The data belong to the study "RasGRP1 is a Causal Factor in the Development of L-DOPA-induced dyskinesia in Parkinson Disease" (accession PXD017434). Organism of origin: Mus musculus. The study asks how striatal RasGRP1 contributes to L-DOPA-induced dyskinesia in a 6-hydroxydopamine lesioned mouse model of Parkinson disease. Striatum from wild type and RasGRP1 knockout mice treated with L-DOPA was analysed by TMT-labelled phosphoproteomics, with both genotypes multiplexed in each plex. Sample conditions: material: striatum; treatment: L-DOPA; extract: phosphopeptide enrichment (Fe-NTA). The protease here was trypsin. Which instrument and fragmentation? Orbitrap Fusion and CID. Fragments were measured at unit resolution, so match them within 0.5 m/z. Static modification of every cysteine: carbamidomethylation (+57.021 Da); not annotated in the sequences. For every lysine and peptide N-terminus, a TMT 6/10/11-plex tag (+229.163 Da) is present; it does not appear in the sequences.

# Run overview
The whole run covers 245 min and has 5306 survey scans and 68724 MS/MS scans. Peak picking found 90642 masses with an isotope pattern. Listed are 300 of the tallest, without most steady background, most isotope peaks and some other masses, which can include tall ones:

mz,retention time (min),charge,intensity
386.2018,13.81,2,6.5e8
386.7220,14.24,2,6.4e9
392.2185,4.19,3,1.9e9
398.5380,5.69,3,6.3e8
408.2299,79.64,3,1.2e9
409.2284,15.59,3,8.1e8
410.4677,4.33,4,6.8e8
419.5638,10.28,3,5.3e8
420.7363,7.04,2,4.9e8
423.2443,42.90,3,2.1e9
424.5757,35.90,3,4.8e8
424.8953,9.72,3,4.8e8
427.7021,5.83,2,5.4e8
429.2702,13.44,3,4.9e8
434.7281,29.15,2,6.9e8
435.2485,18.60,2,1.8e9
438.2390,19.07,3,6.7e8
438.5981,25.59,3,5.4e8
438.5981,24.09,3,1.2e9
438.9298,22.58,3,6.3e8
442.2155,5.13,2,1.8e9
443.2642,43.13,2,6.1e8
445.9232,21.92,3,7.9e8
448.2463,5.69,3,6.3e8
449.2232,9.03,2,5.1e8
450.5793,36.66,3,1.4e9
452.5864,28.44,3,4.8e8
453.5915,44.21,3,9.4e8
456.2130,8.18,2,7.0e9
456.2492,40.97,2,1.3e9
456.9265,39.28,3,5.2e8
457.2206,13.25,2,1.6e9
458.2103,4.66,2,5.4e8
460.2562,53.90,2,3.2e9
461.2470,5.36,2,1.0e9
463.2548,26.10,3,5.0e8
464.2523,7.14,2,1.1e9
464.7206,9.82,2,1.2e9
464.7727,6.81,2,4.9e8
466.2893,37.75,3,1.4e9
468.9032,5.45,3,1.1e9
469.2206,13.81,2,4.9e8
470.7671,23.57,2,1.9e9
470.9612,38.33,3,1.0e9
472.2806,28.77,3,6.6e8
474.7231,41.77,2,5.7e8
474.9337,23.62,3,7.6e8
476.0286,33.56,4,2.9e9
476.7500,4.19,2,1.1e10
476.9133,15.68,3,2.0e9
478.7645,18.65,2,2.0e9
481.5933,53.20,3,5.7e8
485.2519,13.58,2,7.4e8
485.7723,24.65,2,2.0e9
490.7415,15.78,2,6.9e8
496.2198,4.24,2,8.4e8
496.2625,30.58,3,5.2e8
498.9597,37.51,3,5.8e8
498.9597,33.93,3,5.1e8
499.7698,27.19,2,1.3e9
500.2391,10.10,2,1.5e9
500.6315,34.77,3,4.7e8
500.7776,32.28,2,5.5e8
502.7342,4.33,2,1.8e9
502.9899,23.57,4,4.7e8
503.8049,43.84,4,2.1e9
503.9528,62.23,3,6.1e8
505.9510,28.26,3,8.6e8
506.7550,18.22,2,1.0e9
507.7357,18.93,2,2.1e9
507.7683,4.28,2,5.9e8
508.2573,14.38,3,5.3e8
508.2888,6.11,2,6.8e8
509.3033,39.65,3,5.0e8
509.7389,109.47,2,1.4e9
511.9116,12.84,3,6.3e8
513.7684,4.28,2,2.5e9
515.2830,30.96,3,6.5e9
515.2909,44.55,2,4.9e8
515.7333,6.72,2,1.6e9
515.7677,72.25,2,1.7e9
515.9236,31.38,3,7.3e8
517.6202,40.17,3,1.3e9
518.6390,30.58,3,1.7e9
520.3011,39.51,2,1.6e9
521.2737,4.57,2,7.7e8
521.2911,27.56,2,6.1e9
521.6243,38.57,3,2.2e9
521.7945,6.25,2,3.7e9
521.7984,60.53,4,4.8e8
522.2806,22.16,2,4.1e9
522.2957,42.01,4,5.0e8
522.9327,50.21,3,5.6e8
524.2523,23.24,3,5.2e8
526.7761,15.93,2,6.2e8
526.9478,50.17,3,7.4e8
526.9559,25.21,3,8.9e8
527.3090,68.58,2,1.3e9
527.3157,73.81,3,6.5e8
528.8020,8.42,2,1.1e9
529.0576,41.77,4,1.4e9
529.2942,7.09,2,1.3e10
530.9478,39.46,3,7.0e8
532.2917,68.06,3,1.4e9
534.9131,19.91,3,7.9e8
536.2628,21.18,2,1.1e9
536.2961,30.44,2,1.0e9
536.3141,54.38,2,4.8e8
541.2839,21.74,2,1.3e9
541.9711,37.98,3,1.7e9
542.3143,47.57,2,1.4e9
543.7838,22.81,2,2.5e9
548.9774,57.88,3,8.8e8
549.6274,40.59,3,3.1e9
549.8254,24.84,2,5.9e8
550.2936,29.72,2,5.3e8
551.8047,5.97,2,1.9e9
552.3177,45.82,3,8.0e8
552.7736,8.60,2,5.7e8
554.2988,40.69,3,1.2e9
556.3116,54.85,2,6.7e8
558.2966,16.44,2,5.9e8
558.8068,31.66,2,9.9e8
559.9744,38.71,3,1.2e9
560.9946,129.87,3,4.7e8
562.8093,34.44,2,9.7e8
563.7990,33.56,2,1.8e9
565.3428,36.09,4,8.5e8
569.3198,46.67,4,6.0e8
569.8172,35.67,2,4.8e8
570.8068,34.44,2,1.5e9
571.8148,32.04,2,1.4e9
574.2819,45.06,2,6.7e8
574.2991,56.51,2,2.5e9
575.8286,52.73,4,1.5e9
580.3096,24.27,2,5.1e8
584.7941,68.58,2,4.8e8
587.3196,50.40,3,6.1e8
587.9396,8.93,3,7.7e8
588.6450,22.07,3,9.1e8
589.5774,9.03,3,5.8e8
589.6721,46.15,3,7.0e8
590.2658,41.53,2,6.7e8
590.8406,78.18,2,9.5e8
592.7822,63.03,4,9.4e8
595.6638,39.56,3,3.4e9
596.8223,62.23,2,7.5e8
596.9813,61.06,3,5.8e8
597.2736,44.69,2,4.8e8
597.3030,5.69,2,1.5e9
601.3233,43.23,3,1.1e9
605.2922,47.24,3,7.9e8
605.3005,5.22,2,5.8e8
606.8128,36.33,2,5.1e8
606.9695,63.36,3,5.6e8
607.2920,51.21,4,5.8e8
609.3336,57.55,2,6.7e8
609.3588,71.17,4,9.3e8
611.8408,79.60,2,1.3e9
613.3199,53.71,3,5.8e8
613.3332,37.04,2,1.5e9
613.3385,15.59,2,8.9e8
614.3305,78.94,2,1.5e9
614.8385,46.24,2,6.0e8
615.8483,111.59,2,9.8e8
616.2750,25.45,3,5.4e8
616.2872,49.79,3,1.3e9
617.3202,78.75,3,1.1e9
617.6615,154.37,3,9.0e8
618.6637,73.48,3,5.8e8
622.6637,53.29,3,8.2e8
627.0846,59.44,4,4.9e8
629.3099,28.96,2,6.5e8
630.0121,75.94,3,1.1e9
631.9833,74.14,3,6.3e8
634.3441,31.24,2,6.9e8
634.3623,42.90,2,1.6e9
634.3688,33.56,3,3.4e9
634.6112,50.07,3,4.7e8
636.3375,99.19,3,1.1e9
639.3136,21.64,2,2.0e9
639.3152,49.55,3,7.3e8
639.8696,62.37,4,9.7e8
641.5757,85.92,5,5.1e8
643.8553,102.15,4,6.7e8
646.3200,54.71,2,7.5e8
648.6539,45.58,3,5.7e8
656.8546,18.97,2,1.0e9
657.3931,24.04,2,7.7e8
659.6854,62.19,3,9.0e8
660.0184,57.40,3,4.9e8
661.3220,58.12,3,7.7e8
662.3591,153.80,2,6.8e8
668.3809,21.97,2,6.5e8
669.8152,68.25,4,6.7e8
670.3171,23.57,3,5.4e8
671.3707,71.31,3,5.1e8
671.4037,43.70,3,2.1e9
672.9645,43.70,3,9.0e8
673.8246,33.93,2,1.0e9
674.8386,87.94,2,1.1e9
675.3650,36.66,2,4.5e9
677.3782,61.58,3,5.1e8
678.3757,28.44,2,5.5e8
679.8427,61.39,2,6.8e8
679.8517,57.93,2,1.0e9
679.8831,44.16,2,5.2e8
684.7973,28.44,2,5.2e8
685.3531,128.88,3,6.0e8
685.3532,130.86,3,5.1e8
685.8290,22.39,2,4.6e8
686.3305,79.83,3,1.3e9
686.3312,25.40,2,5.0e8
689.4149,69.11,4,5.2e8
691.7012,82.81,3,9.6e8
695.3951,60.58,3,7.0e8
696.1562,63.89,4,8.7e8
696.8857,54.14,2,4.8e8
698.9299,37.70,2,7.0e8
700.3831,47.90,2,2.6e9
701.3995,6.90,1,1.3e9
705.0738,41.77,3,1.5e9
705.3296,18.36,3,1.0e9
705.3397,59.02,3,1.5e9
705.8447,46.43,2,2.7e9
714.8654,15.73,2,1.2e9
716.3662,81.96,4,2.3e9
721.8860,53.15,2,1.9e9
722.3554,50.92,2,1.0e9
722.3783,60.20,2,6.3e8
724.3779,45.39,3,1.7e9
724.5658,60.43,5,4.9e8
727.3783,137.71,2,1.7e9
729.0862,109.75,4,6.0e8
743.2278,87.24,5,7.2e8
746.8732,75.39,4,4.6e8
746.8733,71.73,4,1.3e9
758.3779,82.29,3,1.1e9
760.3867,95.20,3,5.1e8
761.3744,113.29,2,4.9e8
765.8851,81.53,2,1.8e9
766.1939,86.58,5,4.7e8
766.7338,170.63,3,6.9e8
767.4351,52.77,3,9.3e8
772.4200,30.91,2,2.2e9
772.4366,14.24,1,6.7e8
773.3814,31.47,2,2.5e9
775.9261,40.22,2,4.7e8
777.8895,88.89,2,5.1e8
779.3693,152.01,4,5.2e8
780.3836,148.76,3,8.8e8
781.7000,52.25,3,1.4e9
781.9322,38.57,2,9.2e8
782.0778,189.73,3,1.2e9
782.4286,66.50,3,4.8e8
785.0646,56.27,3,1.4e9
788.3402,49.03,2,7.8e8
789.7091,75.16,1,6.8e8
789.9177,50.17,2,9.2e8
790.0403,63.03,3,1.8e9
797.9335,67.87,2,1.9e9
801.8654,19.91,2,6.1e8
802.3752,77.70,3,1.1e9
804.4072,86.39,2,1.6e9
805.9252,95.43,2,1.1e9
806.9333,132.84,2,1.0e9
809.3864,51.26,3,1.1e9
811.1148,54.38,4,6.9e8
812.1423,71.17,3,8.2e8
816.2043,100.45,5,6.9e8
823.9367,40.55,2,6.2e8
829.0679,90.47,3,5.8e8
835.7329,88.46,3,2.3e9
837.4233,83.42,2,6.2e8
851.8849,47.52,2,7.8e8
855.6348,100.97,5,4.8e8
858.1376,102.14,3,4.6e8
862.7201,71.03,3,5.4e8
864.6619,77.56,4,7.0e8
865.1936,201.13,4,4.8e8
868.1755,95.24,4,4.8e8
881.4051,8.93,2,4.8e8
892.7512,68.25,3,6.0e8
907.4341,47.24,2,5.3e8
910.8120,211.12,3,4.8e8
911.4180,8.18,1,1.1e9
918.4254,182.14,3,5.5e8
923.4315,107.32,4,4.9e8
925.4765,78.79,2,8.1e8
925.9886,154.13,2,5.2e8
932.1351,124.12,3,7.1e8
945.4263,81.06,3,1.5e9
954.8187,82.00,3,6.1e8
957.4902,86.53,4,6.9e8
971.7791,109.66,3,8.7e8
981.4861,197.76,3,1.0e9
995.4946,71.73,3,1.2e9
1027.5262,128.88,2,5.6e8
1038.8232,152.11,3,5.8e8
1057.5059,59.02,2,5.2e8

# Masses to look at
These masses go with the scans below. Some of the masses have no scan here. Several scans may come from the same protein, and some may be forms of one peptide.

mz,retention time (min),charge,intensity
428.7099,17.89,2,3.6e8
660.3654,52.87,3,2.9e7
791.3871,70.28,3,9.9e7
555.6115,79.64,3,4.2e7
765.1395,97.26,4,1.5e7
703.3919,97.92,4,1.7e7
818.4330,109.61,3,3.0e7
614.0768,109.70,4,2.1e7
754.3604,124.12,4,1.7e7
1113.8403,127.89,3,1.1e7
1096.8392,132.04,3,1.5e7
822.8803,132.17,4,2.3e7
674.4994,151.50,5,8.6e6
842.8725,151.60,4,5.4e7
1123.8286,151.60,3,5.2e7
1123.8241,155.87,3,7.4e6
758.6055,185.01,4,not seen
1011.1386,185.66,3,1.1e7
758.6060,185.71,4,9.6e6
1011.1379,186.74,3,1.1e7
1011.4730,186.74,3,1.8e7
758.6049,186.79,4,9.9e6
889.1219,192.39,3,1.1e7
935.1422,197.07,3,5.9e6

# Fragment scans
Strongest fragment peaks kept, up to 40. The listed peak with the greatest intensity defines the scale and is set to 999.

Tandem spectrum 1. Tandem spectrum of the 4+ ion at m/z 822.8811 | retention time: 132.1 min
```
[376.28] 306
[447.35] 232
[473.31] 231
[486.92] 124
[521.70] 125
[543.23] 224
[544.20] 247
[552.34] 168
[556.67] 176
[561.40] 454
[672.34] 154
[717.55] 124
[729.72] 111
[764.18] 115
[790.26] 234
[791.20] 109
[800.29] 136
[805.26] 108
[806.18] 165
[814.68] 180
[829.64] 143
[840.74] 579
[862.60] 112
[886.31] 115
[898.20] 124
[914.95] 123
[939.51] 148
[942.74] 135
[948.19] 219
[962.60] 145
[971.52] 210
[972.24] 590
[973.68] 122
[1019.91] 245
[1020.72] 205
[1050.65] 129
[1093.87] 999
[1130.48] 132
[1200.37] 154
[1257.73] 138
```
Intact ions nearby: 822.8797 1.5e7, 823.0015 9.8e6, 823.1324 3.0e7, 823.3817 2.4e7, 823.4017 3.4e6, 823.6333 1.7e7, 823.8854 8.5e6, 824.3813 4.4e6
Candidate peptides: {"MGQAGSTIS(+79.97)NSHAQPFDFPDDSQNAK": "45%", "MGQAGSTISNS(+79.97)HAQPFDFPDDSQNAK": "25%", "MGQAGS(+79.97)TISNSHAQPFDFPDDSQNAK": "10%", "MGQAGST(+79.97)ISNSHAQPFDFPDDSQNAK": "5%"}
Ion assignments (first sequence): 376.28 -> y1, 447.35 -> y2, 552.34 -> y8^2, 561.40 -> y3, 840.74 -> b14^2, 862.60 -> b7, 962.60 -> b16^2, 973.68 -> y15^2, 1019.91 -> b17^2, 1093.87 -> b18^2

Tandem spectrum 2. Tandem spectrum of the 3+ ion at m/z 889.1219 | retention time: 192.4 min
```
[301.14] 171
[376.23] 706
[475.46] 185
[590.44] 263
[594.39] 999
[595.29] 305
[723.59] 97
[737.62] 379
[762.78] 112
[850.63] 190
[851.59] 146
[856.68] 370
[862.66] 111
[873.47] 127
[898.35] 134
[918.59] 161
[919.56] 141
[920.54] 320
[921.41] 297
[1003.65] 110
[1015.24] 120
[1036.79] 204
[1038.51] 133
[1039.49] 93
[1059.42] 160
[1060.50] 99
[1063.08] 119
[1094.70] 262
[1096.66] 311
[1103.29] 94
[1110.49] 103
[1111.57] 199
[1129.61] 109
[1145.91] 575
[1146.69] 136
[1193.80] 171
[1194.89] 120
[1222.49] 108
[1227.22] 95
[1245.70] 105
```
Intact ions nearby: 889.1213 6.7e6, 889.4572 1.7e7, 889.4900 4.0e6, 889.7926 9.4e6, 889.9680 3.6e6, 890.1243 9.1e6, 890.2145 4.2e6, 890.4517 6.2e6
Candidate peptides: {"APPVPGAVS(+79.97)GGSGEVDELFDVK": "50%", "APPVPGAVSGGS(+79.97)GEVDELFDVK": "45%"}
Ion assignments (first sequence): 301.14 -> b1, 376.23 -> y1, 475.46 -> y2, 590.44 -> y3, 594.39 -> b4, 595.29 -> b4 isotope, 762.78 -> y12^2, 850.63 -> y5, 856.68 -> parent-98^3, 918.59 -> b8, 1036.79 -> y18^2, 1038.51 -> b19^2, 1094.70 -> y7, 1145.91 -> b21^2, 1193.80 -> y8, 1194.89 -> y8 isotope, 1245.70 -> b13-98

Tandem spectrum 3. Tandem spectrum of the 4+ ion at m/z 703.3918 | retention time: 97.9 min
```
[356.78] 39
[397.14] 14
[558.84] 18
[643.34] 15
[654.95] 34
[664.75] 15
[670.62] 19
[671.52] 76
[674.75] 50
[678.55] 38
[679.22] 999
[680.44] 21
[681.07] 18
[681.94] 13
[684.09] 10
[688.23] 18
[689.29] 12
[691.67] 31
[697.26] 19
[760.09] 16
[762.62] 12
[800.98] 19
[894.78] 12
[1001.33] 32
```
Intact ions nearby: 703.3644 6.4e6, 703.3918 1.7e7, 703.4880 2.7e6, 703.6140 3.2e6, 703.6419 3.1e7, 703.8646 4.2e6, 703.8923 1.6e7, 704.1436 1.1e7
Candidate peptides: {"KVAAGHELQPLAIVDQRPSS(+79.97)R": "45%", "KVAAGHELQPLAIVDQRPS(+79.97)SR": "45%"}
Ion assignments (first sequence): 356.78 -> y6-98^2, 679.22 -> parent-98^4, 1001.33 -> b15^2

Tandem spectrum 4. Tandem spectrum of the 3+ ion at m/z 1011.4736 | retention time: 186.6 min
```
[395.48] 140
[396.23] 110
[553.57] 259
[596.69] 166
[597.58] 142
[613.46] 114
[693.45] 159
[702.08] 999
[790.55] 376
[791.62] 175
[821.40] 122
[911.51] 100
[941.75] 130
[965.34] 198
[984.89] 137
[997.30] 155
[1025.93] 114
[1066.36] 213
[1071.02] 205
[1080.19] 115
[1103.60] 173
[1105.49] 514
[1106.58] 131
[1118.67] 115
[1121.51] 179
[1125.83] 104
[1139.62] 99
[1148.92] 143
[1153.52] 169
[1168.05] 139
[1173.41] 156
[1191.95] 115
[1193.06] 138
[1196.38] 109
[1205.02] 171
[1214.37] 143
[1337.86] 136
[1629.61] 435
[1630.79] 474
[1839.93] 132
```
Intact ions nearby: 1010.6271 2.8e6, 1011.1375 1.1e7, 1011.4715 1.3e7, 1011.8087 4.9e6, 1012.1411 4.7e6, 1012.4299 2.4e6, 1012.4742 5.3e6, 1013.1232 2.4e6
Candidate peptides: {"YAYFN(+0.98)GCSSPT(+79.97)APLSPMSPPGYK isolated at M+1": "90%"}
Ion assignments: 553.57 -> y8^2, 693.45 -> y4, 702.08 -> y11^2, 790.55 -> y5, 791.62 -> y5 isotope, 1105.49 -> y8, 1629.61 -> b12, 1630.79 -> b12 isotope, 1839.93 -> b14

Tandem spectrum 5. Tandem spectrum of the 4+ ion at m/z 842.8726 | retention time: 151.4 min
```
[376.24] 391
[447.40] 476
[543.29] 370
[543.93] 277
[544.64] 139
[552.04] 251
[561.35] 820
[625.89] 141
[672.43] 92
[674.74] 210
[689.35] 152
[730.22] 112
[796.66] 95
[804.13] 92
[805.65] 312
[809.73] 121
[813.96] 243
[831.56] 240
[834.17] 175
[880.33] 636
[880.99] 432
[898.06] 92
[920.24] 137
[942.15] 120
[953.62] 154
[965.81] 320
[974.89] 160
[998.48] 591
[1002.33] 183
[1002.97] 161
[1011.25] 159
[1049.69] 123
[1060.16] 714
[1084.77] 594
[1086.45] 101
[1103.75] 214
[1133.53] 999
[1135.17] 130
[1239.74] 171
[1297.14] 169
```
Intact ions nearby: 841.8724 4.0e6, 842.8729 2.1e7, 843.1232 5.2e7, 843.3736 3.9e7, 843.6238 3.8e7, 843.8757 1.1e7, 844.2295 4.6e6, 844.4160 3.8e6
Candidate peptides: {"MGQAGS(+79.97)TISNS(+79.97)HAQPFDFPDDSQNAK": "25%", "MGQAGS(+79.97)TIS(+79.97)NSHAQPFDFPDDSQNAK": "20%", "MGQAGST(+79.97)ISNS(+79.97)HAQPFDFPDDSQNAK": "15%", "MGQAGSTIS(+79.97)NS(+79.97)HAQPFDFPDDSQNAK": "15%"}
Ion assignments (first sequence): 376.24 -> y1, 447.40 -> y2, 543.29 -> y3-18, 561.35 -> y3, 625.89 -> y9^2, 689.35 -> y4, 805.65 -> y12^2, 831.56 -> b14-98^2, 880.33 -> b14^2 or b15-98^2, 953.62 -> b16-98^2, 1002.33 -> b16^2, 1011.25 -> b17-98^2, 1060.16 -> b17^2, 1084.77 -> b18-98^2, 1103.75 -> y8, 1133.53 -> b18^2, 1239.74 -> b20^2, 1297.14 -> b21^2

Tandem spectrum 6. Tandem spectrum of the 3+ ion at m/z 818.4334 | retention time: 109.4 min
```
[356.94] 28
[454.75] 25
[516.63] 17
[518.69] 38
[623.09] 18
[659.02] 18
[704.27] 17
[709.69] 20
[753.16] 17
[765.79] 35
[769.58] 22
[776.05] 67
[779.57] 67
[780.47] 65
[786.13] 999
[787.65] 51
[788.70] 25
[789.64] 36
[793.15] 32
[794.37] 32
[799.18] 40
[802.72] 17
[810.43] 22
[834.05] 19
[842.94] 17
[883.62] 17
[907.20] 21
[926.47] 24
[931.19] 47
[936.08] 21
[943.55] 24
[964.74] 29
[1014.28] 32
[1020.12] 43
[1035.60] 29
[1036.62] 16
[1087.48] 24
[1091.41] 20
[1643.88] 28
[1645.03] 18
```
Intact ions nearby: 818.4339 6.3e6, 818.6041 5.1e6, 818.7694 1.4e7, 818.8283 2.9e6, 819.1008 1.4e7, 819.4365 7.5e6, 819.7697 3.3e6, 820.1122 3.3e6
Candidate peptides: {"VAAGHELQPLAIVDQRPSS(+79.97)R": "55%", "VAAGHELQPLAIVDQRPS(+79.97)SR": "45%"}
Ion assignments (first sequence): 356.94 -> y6-98^2, 786.13 -> parent-98^3, 810.43 -> y6, 926.47 -> y8-98, 964.74 -> b16^2, 1014.28 -> y19-98^2, 1035.60 -> b8, 1036.62 -> b8 isotope, 1091.41 -> b19-98^2, 1643.88 -> b14, 1645.03 -> b14 isotope

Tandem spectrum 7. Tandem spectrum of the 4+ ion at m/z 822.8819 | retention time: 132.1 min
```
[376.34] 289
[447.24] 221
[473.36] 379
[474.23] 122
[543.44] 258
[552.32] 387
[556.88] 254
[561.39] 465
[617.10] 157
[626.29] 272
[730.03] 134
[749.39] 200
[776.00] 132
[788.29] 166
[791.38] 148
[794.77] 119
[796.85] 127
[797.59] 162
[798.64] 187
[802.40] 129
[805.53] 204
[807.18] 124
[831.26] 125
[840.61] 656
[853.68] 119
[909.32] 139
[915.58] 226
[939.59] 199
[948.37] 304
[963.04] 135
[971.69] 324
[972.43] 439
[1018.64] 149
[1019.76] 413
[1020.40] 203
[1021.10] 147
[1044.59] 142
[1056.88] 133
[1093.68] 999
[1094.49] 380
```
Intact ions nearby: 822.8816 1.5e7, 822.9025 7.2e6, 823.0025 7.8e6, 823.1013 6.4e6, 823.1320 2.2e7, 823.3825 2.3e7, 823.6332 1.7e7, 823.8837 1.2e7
Candidate peptides: {"MGQAGSTISNS(+79.97)HAQPFDFPDDSQNAK": "30%", "MGQAGS(+79.97)TISNSHAQPFDFPDDSQNAK": "30%", "MGQAGSTIS(+79.97)NSHAQPFDFPDDSQNAK": "15%", "MGQAGST(+79.97)ISNSHAQPFDFPDDSQNAK": "15%"}
Ion assignments (first sequence): 376.34 -> y1, 447.24 -> y2, 552.32 -> y8^2, 561.39 -> y3, 791.38 -> b14-98^2, 798.64 -> parent-98^4, 805.53 -> y12^2, 840.61 -> b14^2, 1019.76 -> b17^2, 1044.59 -> b18-98^2 or b9-18, 1056.88 -> y16^2, 1093.68 -> b18^2

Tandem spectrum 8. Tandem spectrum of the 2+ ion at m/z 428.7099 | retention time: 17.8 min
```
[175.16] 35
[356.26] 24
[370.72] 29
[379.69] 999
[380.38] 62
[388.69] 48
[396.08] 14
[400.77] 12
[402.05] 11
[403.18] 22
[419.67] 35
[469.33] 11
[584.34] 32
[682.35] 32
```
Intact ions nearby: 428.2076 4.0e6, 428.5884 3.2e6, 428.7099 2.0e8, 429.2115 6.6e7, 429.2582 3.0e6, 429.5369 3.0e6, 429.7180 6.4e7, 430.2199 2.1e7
Candidate peptides: unassigned

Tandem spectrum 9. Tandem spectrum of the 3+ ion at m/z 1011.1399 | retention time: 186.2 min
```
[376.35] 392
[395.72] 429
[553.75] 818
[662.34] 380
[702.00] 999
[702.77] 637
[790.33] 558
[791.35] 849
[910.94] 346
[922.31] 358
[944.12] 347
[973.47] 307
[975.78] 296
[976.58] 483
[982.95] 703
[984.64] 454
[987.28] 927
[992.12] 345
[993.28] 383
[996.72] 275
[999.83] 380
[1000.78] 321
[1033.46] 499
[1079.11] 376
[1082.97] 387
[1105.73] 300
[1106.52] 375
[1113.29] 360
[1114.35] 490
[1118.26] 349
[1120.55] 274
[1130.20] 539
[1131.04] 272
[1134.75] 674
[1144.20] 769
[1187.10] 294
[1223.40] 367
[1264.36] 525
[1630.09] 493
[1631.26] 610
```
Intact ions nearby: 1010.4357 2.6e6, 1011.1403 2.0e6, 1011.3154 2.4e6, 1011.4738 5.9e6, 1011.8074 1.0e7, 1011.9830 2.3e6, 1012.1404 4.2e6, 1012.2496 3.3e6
Candidate peptides: {"YAYFN(+0.98)GCSS(+79.97)PTAPLSPMSPPGYK": "55%"}
Ion assignments: 376.35 -> y1, 702.00 -> y11^2, 790.33 -> y5, 1105.73 -> y8, 1106.52 -> b7, 1120.55 -> y19-18^2

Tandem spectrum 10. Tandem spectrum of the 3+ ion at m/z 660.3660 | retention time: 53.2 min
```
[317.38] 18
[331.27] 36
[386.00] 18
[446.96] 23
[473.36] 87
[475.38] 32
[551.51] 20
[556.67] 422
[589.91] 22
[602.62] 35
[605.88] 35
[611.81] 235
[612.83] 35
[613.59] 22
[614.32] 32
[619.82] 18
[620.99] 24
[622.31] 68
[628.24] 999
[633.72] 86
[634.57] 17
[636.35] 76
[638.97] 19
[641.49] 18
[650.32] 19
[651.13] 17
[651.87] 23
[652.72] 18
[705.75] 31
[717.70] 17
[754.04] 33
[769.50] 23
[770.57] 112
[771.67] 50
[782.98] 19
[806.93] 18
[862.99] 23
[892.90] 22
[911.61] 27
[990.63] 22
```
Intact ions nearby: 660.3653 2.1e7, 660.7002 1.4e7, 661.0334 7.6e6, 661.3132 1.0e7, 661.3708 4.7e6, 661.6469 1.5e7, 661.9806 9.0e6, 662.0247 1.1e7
Candidate peptides: {"APSGS(+79.97)PSPISRRTK": "35%", "APS(+79.97)GSPSPISRRTK": "20%"}
Ion assignments (first sequence): 446.96 -> b8-98^2, 633.72 -> y3, 634.57 -> y3 isotope, 636.35 -> y9^2, 990.63 -> b8

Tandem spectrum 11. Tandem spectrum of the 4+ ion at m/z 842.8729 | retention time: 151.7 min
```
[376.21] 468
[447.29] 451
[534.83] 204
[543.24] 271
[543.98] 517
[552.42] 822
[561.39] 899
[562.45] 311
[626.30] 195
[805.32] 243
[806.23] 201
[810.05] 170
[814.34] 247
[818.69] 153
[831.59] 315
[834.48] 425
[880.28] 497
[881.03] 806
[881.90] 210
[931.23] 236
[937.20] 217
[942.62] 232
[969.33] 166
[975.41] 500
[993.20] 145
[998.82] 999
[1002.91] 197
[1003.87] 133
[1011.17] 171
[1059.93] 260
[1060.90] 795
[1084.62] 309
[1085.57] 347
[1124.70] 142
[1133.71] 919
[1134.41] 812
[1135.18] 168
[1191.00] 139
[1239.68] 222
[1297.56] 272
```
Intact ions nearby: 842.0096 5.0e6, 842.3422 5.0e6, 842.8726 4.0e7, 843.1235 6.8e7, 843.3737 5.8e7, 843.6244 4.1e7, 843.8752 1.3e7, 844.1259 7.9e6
Candidate peptides: {"MGQAGS(+79.97)TISNS(+79.97)HAQPFDFPDDSQNAK": "20%", "MGQAGS(+79.97)TIS(+79.97)NSHAQPFDFPDDSQNAK": "20%", "MGQAGSTIS(+79.97)NS(+79.97)HAQPFDFPDDSQNAK": "15%", "MGQAGS(+79.97)T(+79.97)ISNSHAQPFDFPDDSQNAK": "10%"}
Ion assignments (first sequence): 376.21 -> y1, 447.29 -> y2, 543.24 -> y3-18 or y8-18^2, 552.42 -> y8^2, 561.39 -> y3, 562.45 -> y3 isotope, 805.32 -> y12^2, 810.05 -> y19^3, 818.69 -> parent-98^4, 831.59 -> b14-98^2, 880.28 -> b14^2 or b15-98^2, 942.62 -> b7, 1002.91 -> b16^2, 1011.17 -> b17-98^2, 1059.93 -> b17^2, 1084.62 -> b18-98^2, 1124.70 -> b18-18^2, 1133.71 -> b18^2, 1191.00 -> b20-98^2, 1239.68 -> b20^2

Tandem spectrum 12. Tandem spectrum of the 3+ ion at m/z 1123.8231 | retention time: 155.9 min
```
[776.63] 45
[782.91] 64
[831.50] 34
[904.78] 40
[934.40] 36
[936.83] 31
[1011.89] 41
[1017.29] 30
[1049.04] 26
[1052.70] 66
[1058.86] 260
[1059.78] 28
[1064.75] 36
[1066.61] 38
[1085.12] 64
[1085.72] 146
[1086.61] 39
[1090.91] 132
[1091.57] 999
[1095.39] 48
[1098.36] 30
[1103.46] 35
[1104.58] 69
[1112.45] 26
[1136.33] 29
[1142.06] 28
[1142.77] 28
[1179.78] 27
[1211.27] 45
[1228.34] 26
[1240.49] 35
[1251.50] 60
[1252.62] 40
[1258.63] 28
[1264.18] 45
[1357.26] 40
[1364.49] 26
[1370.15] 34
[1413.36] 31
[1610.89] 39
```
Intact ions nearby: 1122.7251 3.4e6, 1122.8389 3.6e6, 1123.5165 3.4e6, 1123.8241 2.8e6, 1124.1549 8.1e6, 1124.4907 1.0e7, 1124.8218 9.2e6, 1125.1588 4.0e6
Candidate peptides: {"MGQAGS(+79.97)TISNS(+79.97)HAQPFDFPDDSQN(+0.98)AK": "35%", "MGQAGS(+79.97)TISNS(+79.97)HAQPFDFPDDSQ(+0.98)NAK": "10%"}
Ion assignments (first sequence): 831.50 -> b14-98^2, 1091.57 -> parent-98^3, 1104.58 -> y8, 1251.50 -> y9, 1252.62 -> y9 isotope, 1413.36 -> b24-98^2, 1610.89 -> y12

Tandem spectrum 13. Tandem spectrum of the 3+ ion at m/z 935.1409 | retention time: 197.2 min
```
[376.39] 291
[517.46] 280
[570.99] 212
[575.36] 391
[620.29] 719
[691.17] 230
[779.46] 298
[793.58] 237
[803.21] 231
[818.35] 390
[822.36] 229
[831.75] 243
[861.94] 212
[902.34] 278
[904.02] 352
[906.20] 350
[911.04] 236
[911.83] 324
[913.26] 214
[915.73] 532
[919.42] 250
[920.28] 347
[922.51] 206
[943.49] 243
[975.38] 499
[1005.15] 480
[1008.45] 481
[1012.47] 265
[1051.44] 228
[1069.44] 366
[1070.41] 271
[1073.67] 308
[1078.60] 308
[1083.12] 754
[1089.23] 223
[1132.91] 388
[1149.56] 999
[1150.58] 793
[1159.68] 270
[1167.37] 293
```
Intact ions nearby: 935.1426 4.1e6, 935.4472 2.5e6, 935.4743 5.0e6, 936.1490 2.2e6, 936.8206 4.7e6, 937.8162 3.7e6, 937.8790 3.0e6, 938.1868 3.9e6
Candidate peptides: {"SSLPS(+79.97)PMSAALSSQPLFTAEDK isolated at M+1": "50%", "SSLPSPMS(+79.97)AALSSQPLFTAEDK isolated at M+1": "5%"}
Ion assignments (first sequence): 376.39 -> y1 or a2, 517.46 -> b3, 620.29 -> y3, 691.17 -> y4, 818.35 -> y13^2, 902.34 -> parent-98^3, 922.51 -> y6-17, 1069.44 -> b9-98, 1070.41 -> b9-98 isotope, 1083.12 -> b19-18^2, 1149.56 -> y8, 1150.58 -> y8 isotope, 1167.37 -> b9

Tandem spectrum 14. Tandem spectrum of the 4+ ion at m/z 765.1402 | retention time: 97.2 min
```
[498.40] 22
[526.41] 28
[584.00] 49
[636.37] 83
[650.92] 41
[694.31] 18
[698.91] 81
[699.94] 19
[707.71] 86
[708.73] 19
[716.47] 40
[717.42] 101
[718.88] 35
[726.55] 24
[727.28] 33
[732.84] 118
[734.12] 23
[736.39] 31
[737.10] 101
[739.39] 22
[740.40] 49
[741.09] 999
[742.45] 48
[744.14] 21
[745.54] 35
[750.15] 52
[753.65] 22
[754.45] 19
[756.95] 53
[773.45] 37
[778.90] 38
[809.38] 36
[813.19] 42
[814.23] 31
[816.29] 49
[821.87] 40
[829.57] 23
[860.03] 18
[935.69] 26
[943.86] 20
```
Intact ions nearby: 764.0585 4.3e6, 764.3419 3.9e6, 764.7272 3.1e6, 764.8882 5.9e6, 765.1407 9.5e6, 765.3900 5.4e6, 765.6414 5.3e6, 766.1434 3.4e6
Candidate peptides: unidentified

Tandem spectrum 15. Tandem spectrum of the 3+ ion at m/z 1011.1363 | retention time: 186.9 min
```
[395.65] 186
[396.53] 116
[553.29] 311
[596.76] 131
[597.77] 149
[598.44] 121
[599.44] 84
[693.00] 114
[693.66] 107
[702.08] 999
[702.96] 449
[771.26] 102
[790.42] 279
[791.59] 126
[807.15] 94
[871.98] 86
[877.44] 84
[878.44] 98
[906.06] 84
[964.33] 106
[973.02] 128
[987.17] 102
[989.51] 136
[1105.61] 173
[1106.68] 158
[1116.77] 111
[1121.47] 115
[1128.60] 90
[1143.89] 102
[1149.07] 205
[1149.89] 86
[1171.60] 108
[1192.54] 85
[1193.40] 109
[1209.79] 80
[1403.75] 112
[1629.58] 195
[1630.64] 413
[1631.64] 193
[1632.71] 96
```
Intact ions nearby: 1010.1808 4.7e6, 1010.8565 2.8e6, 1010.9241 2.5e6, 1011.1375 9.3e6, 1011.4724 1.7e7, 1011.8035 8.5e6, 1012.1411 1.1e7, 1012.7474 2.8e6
Candidate peptides: {"YAYFN(+0.98)GCSSPT(+79.97)APLSPMSPPGYK": "90%"}
Ion assignments: 395.65 -> y5^2, 553.29 -> y8^2, 596.76 -> y9^2, 693.00 -> y11-18^2, 702.08 -> y11^2, 790.42 -> y5, 791.59 -> y5 isotope, 877.44 -> y6, 964.33 -> b15^2, 1105.61 -> y8, 1121.47 -> b18^2 or b19-98^2, 1192.54 -> y9, 1193.40 -> b8, 1209.79 -> b20-18^2, 1629.58 -> b12

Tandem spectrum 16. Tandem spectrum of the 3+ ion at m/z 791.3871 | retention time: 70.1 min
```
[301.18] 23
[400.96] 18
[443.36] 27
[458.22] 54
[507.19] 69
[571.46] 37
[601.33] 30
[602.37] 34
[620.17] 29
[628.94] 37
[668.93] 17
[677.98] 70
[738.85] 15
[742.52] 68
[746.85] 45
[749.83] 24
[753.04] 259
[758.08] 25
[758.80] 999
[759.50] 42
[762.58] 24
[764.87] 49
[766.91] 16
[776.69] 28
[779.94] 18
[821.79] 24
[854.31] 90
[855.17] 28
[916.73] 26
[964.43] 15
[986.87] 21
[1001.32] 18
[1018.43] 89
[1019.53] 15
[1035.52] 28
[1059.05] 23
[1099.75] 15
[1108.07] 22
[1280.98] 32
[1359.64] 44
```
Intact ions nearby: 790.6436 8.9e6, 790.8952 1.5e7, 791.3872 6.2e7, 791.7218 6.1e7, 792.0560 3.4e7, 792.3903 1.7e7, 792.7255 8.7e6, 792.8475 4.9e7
Candidate peptides: {"GSS(+79.97)KDLLDNQSQEEQR": "55%", "GS(+79.97)SKDLLDNQSQEEQR": "40%"}
Ion assignments (first sequence): 443.36 -> b3-98, 458.22 -> b5-98^2, 507.19 -> b5^2, 571.46 -> b7-98^2, 628.94 -> b8-98^2, 677.98 -> b8^2, 749.83 -> b10-98^2, 758.80 -> parent-98^3, 916.73 -> y13^2, 986.87 -> b14-98^2, 1018.43 -> y8, 1019.53 -> y8 isotope, 1035.52 -> b14^2, 1359.64 -> y11

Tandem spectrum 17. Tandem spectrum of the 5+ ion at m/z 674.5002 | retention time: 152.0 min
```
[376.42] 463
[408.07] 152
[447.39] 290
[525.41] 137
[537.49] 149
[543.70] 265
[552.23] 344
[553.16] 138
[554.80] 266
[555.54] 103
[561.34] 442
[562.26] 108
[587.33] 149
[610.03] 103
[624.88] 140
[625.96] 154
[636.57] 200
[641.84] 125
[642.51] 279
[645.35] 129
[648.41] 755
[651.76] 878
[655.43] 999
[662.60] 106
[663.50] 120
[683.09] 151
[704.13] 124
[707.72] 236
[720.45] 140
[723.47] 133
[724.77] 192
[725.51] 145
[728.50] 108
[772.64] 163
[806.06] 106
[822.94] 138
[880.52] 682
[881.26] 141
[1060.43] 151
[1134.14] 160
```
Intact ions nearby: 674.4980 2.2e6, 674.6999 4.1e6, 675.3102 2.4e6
Candidate peptides: {"MGQAGS(+79.97)TIS(+79.97)NSHAQPFDFPDDSQNAK": "20%", "MGQAGS(+79.97)TISNS(+79.97)HAQPFDFPDDSQNAK": "20%", "MGQAGS(+79.97)T(+79.97)ISNSHAQPFDFPDDSQNAK": "10%", "MGQAGST(+79.97)IS(+79.97)NSHAQPFDFPDDSQNAK": "10%"}
Ion assignments (first sequence): 376.42 -> y1, 447.39 -> y2, 552.23 -> y8^2, 561.34 -> y3, 562.26 -> y3 isotope, 625.96 -> y9^2, 880.52 -> b14^2

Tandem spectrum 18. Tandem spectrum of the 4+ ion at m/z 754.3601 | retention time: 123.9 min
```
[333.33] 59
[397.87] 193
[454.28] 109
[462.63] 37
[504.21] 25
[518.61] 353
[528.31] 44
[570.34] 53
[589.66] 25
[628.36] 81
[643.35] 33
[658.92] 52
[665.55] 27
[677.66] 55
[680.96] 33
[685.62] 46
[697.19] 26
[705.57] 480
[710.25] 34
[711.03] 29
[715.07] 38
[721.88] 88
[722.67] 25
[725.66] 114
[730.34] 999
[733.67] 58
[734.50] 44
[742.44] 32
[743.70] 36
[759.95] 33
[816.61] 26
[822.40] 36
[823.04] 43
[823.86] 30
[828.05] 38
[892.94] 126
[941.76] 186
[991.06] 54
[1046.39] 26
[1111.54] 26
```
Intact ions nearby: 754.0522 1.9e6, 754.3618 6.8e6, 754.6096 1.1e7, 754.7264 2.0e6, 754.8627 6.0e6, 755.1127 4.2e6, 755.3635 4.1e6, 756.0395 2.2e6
Candidate peptides: {"VAAGHELQPLAIVDQRPS(+79.97)S(+79.97)RASS(+79.97)R": "25%", "VAAGHELQPLAIVDQRPS(+79.97)SRAS(+79.97)S(+79.97)R": "25%", "VAAGHELQPLAIVDQRPS(+79.97)S(+79.97)RAS(+79.97)SR": "25%", "VAAGHELQPLAIVDQRPSS(+79.97)RAS(+79.97)S(+79.97)R": "20%"}
Ion assignments (first sequence): 333.33 -> b5^2, 397.87 -> b6^2, 454.28 -> b7^2, 518.61 -> b8^2, 528.31 -> b4, 628.36 -> y15^3 or y16-98^3, 658.92 -> b11^2, 665.55 -> b5, 730.34 -> parent-98^4, 822.40 -> b14^2, 892.94 -> y15-98^2

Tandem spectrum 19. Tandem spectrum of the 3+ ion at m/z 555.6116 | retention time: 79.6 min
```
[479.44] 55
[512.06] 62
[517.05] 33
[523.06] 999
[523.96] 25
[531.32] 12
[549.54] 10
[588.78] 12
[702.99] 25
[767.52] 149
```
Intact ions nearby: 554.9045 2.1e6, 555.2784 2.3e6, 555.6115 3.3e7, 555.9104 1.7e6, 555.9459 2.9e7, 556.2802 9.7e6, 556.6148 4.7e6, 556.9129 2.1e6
Candidate peptides: {"AS(+79.97)SRPRPDDLEI": "45%", "ASS(+79.97)RPRPDDLEI": "45%"}
Ion assignments (first sequence): 479.44 -> b11-98^3, 512.06 -> b11^3, 523.06 -> parent-98^3, 702.99 -> b10^2, 767.52 -> b11^2

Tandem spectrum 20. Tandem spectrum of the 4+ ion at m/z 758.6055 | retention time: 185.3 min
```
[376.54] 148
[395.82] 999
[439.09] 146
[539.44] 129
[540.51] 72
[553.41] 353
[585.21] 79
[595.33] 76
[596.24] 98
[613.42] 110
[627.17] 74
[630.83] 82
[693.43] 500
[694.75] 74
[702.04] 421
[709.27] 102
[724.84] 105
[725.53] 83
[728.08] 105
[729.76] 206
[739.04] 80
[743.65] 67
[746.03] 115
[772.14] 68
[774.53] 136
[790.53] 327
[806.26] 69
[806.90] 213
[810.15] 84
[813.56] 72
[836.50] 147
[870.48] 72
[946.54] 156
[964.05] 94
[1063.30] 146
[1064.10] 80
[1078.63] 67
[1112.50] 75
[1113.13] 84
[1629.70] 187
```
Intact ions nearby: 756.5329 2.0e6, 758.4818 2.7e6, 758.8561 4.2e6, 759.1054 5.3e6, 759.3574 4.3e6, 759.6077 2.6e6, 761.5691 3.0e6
Same neutral mass as scan 15, at another charge, but 2 min earlier. A modification may sit on another residue here, which would move the fragments between the two sites. Shared peaks include scan 15's y5, y5^2 and y8^2.
Candidate peptides: {"YAYFN(+0.98)GCSSPTAPLS(+79.97)PMSPPGYK": "85%"}
Ion assignments: 376.54 -> y1, 395.82 -> y5^2, 539.44 -> y2, 553.41 -> y8^2, 693.43 -> y4, 774.53 -> b4, 790.53 -> y5, 946.54 -> b6, 1063.30 -> y18-18^2, 1112.50 -> b18-18^2

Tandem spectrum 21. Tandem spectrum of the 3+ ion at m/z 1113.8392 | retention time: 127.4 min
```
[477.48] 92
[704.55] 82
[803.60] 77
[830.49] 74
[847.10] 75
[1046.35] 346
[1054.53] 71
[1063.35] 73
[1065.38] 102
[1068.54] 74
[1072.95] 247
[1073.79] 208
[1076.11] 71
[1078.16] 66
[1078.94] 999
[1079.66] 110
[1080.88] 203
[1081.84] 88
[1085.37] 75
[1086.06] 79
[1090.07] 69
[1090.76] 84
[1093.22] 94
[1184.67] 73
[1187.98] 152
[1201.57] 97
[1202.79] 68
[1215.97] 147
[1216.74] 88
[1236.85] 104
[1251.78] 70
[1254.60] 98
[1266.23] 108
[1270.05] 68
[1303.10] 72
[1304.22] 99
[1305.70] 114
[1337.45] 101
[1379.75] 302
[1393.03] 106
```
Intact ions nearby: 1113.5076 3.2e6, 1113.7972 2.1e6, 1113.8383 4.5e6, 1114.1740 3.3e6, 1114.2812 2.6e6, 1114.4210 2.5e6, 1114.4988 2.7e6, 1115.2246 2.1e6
Candidate peptides: {"SCNTENCPHGSALTFREEQCAAYNHR isolated at M+1": "55%", "CASESSICSSNSPLCDSSFSTPKCGR": "10%"}
Ion assignments (first sequence): 1215.97 -> b19-18^2 or b19-17^2

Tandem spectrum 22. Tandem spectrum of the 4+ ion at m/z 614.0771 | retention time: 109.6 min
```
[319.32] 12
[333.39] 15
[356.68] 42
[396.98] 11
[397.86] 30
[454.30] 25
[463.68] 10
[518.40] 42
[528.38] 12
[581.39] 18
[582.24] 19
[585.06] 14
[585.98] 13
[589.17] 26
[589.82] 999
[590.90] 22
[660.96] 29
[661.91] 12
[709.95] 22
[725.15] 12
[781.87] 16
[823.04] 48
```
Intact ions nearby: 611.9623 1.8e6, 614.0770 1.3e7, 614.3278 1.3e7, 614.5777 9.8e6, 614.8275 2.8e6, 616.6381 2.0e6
Candidate peptides: {"VAAGHELQPLAIVDQRPS(+79.97)SR": "45%", "VAAGHELQPLAIVDQRPSS(+79.97)R": "45%"}
Ion assignments (first sequence): 356.68 -> y6-98^2, 518.40 -> b8^2, 589.82 -> parent-98^4, 660.96 -> y12-98^2, 709.95 -> y12^2

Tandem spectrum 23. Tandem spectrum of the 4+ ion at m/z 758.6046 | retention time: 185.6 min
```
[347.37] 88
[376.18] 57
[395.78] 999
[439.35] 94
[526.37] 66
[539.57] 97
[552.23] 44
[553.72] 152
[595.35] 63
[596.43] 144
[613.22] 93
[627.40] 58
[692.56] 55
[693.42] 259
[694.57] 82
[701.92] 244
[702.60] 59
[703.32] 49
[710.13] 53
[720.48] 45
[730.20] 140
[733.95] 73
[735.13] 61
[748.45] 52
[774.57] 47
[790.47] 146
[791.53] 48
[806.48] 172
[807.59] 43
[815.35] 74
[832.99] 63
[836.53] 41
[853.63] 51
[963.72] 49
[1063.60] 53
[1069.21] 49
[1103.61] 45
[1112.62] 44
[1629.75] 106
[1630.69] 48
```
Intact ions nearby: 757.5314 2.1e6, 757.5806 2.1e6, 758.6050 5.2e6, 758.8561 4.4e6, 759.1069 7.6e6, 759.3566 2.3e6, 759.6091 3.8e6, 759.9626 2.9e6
The same neutral mass as scan 15, in a different charge state. A modification may sit on another residue here, which would move the fragments between the two sites. Shared peaks include scan 15's b12, y5, y5^2 and y11^2.
Candidate peptides: {"YAYFN(+0.98)GCSS(+79.97)PTAPLSPMSPPGYK": "90%"}
Ion assignments: 347.37 -> y4^2, 395.78 -> y5^2, 439.35 -> y6^2, 539.57 -> y2, 553.72 -> b7^2 or y8^2, 596.43 -> y3, 627.40 -> b3, 693.42 -> y4, 694.57 -> y4 isotope, 701.92 -> y11^2, 774.57 -> b4, 790.47 -> y5, 791.53 -> y5 isotope, 806.48 -> b12-18^2, 836.53 -> y14^2, 1069.21 -> b17-18^2, 1112.62 -> b18-18^2, 1629.75 -> b12, 1630.69 -> b12 isotope

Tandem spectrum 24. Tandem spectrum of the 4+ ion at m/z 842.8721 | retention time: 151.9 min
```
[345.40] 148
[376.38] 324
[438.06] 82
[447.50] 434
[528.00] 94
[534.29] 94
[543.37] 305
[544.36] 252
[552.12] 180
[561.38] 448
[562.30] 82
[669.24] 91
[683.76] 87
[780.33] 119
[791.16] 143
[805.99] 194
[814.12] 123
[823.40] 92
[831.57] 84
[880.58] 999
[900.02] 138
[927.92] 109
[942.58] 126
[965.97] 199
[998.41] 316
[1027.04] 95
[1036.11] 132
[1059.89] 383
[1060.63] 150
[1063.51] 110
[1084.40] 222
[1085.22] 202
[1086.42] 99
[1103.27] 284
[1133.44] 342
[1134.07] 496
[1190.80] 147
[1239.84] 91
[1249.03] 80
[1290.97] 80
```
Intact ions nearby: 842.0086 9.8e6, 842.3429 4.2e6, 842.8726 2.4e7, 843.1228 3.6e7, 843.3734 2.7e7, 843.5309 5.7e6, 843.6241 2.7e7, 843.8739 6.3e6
Candidate peptides: {"MGQAGS(+79.97)TIS(+79.97)NSHAQPFDFPDDSQNAK": "25%", "MGQAGS(+79.97)TISNS(+79.97)HAQPFDFPDDSQNAK": "25%", "MGQAGST(+79.97)IS(+79.97)NSHAQPFDFPDDSQNAK": "10%", "MGQAGST(+79.97)ISNS(+79.97)HAQPFDFPDDSQNAK": "10%"}
Ion assignments (first sequence): 345.40 -> y4^2, 376.38 -> y1, 447.50 -> y2, 543.37 -> y3-18, 561.38 -> y3, 562.30 -> y3 isotope, 683.76 -> y10^2, 823.40 -> b6-18, 831.57 -> b14-98^2, 880.58 -> b14^2, 942.58 -> b7, 1059.89 -> b17^2, 1133.44 -> b18^2 or b19-98^2, 1190.80 -> b20-98^2, 1239.84 -> b20^2

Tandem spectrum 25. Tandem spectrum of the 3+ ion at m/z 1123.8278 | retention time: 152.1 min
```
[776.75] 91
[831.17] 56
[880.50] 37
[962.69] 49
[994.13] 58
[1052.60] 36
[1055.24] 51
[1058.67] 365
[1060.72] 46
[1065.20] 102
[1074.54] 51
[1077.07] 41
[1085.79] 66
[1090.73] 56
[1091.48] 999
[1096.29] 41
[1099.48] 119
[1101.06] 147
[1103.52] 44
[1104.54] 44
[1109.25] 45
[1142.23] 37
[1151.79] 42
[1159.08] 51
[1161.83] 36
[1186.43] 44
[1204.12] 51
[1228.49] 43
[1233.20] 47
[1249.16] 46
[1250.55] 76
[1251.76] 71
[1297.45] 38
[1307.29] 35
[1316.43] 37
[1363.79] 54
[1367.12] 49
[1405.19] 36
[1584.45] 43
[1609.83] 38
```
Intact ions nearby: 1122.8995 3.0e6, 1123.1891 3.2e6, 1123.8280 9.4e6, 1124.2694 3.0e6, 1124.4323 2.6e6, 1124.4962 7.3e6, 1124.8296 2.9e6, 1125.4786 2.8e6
Candidate peptides: {"MGQAGS(+79.97)TISNS(+79.97)HAQPFDFPDDSQNAK isolated at M+1": "20%", "MGQAGSTIS(+79.97)NS(+79.97)HAQPFDFPDDSQNAK isolated at M+1": "10%", "MGQAGST(+79.97)ISNS(+79.97)HAQPFDFPDDSQNAK isolated at M+1": "10%", "MGQAGS(+79.97)TIS(+79.97)NSHAQPFDFPDDSQNAK isolated at M+1": "10%"}
Ion assignments (first sequence): 776.75 -> y5, 1065.20 -> y17-98^2, 1103.52 -> y8, 1250.55 -> y9, 1609.83 -> y12

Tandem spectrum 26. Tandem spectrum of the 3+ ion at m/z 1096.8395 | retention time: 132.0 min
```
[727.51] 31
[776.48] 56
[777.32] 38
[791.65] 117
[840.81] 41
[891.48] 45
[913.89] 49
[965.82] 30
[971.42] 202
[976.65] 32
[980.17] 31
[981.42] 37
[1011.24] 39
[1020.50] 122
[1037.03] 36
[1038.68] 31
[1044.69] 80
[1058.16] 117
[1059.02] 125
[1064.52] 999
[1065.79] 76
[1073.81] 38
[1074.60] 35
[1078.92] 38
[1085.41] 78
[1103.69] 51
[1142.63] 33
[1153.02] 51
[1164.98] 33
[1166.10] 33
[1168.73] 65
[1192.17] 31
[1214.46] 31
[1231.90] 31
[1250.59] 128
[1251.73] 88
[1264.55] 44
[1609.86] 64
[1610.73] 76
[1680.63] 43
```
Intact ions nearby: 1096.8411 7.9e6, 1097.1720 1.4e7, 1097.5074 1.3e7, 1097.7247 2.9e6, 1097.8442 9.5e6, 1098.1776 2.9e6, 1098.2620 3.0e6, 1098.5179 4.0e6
Candidate peptides: {"MGQAGSTIS(+79.97)NSHAQPFDFPDDSQNAK": "55%", "MGQAGSTISNS(+79.97)HAQPFDFPDDSQNAK": "15%", "MGQAGST(+79.97)ISNSHAQPFDFPDDSQNAK": "10%", "MGQAGS(+79.97)TISNSHAQPFDFPDDSQNAK": "10%"}
Ion assignments (first sequence): 727.51 -> b13-98^2, 791.65 -> b14-98^2, 891.48 -> y6, 971.42 -> b17-98^2 or y25-17^3, 1044.69 -> b18-98^2 or b9-98, 1064.52 -> parent-98^3, 1103.69 -> y8, 1142.63 -> b9, 1164.98 -> y19-98^2, 1250.59 -> y9, 1264.55 -> y20^2, 1609.86 -> y12, 1610.73 -> y12 isotope

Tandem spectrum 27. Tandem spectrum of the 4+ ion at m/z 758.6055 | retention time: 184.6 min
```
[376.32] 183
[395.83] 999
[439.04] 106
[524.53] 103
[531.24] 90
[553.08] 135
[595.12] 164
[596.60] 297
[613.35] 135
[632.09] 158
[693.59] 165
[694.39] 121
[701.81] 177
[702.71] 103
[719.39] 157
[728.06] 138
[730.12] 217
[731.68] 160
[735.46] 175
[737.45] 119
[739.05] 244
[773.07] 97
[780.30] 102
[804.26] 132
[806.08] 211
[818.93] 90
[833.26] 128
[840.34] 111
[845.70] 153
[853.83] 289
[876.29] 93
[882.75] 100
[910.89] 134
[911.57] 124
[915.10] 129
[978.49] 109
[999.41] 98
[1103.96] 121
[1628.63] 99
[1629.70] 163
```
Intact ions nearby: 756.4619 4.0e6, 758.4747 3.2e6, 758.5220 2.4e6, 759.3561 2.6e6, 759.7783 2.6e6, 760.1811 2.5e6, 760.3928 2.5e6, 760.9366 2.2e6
Same precursor as scan 20. A modification may sit on another residue here, which would move the fragments between the two sites. Recurring here: scan 20's y1, y4 and y5^2.
Candidate peptides: {"YAYFN(+0.98)GCSSPT(+79.97)APLSPMSPPGYK": "85%"}
Ion assignments: 376.32 -> y1, 395.83 -> y5^2, 596.60 -> y3, 693.59 -> y4, 701.81 -> y11^2, 737.45 -> y12^2, 1629.70 -> b12

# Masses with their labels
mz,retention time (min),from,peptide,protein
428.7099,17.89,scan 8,no label,-
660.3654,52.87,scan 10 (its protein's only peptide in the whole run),APSGS(+79.97)PSPISRRTK (only a guess),"A disintegrin and metalloproteinase with thrombospondin motifs 4 (Q6A017), if the peptide is right (rests on one peptide)"
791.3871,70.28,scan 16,GSS(+79.97)KDLLDNQSQEEQR (site uncertain),Eif4g3
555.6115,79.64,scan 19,AS(+79.97)SRPRPDDLEI (site uncertain),Gja1
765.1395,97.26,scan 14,no label,-
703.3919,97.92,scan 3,KVAAGHELQPLAIVDQRPSS(+79.97)R (site uncertain),Gja1
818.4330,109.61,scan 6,VAAGHELQPLAIVDQRPSS(+79.97)R (site uncertain),Gja1
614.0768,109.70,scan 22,VAAGHELQPLAIVDQRPS(+79.97)SR (site uncertain),Gja1
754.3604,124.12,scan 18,VAAGHELQPLAIVDQRPS(+79.97)S(+79.97)RASS(+79.97)R (site uncertain),Gja1
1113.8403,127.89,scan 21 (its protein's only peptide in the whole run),SCNTENCPHGSALTFREEQCAAYNHR isolated at M+1 (uncertain),"A disintegrin and metalloproteinase with thrombospondin motifs 4 (Q6A017), if the peptide is right (rests on one peptide)"
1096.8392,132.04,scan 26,MGQAGSTIS(+79.97)NSHAQPFDFPDDSQNAK (site uncertain),Gja1
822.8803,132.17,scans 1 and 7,MGQAGSTIS(+79.97)NSHAQPFDFPDDSQNAK (site uncertain),Gja1
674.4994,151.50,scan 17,MGQAGS(+79.97)TIS(+79.97)NSHAQPFDFPDDSQNAK (only a guess),"Gja1, if the peptide is right"
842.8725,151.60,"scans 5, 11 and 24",MGQAGS(+79.97)TISNS(+79.97)HAQPFDFPDDSQNAK (only a guess),"Gja1, if the peptide is right"
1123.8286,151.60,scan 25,MGQAGS(+79.97)TISNS(+79.97)HAQPFDFPDDSQNAK isolated at M+1 (only a guess),"Gja1, if the peptide is right"
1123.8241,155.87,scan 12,MGQAGS(+79.97)TISNS(+79.97)HAQPFDFPDDSQN(+0.98)AK (only a guess),"Gja1, if the peptide is right"
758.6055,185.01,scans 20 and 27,YAYFN(+0.98)GCSSPTAPLS(+79.97)PMSPPGYK,Gja1
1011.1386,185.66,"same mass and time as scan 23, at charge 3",YAYFN(+0.98)GCSS(+79.97)PTAPLSPMSPPGYK,Gja1
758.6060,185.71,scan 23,YAYFN(+0.98)GCSS(+79.97)PTAPLSPMSPPGYK,Gja1
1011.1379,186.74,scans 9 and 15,YAYFN(+0.98)GCSSPT(+79.97)APLSPMSPPGYK,Gja1
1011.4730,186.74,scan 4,YAYFN(+0.98)GCSSPT(+79.97)APLSPMSPPGYK isolated at M+1,Gja1
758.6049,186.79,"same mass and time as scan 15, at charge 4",YAYFN(+0.98)GCSSPT(+79.97)APLSPMSPPGYK,Gja1
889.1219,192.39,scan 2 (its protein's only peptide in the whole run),APPVPGAVS(+79.97)GGSGEVDELFDVK (site uncertain),Cope (rests on one peptide)
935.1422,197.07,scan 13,SSLPS(+79.97)PMSAALSSQPLFTAEDK isolated at M+1 (only a guess),"Eif4g3, if the peptide is right"

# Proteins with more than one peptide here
- Scans 1, 3, 4, 6, 7, 15, 18, 19, 20, 22, 23, 26 and 27: 6 peptides of Gap junction alpha-1 protein (Gja1, P23242). These scans cover residues 265-287 and 320-382 of its 382 residues. Scans 5, 9, 11, 12, 17, 24 and 25 may belong here too.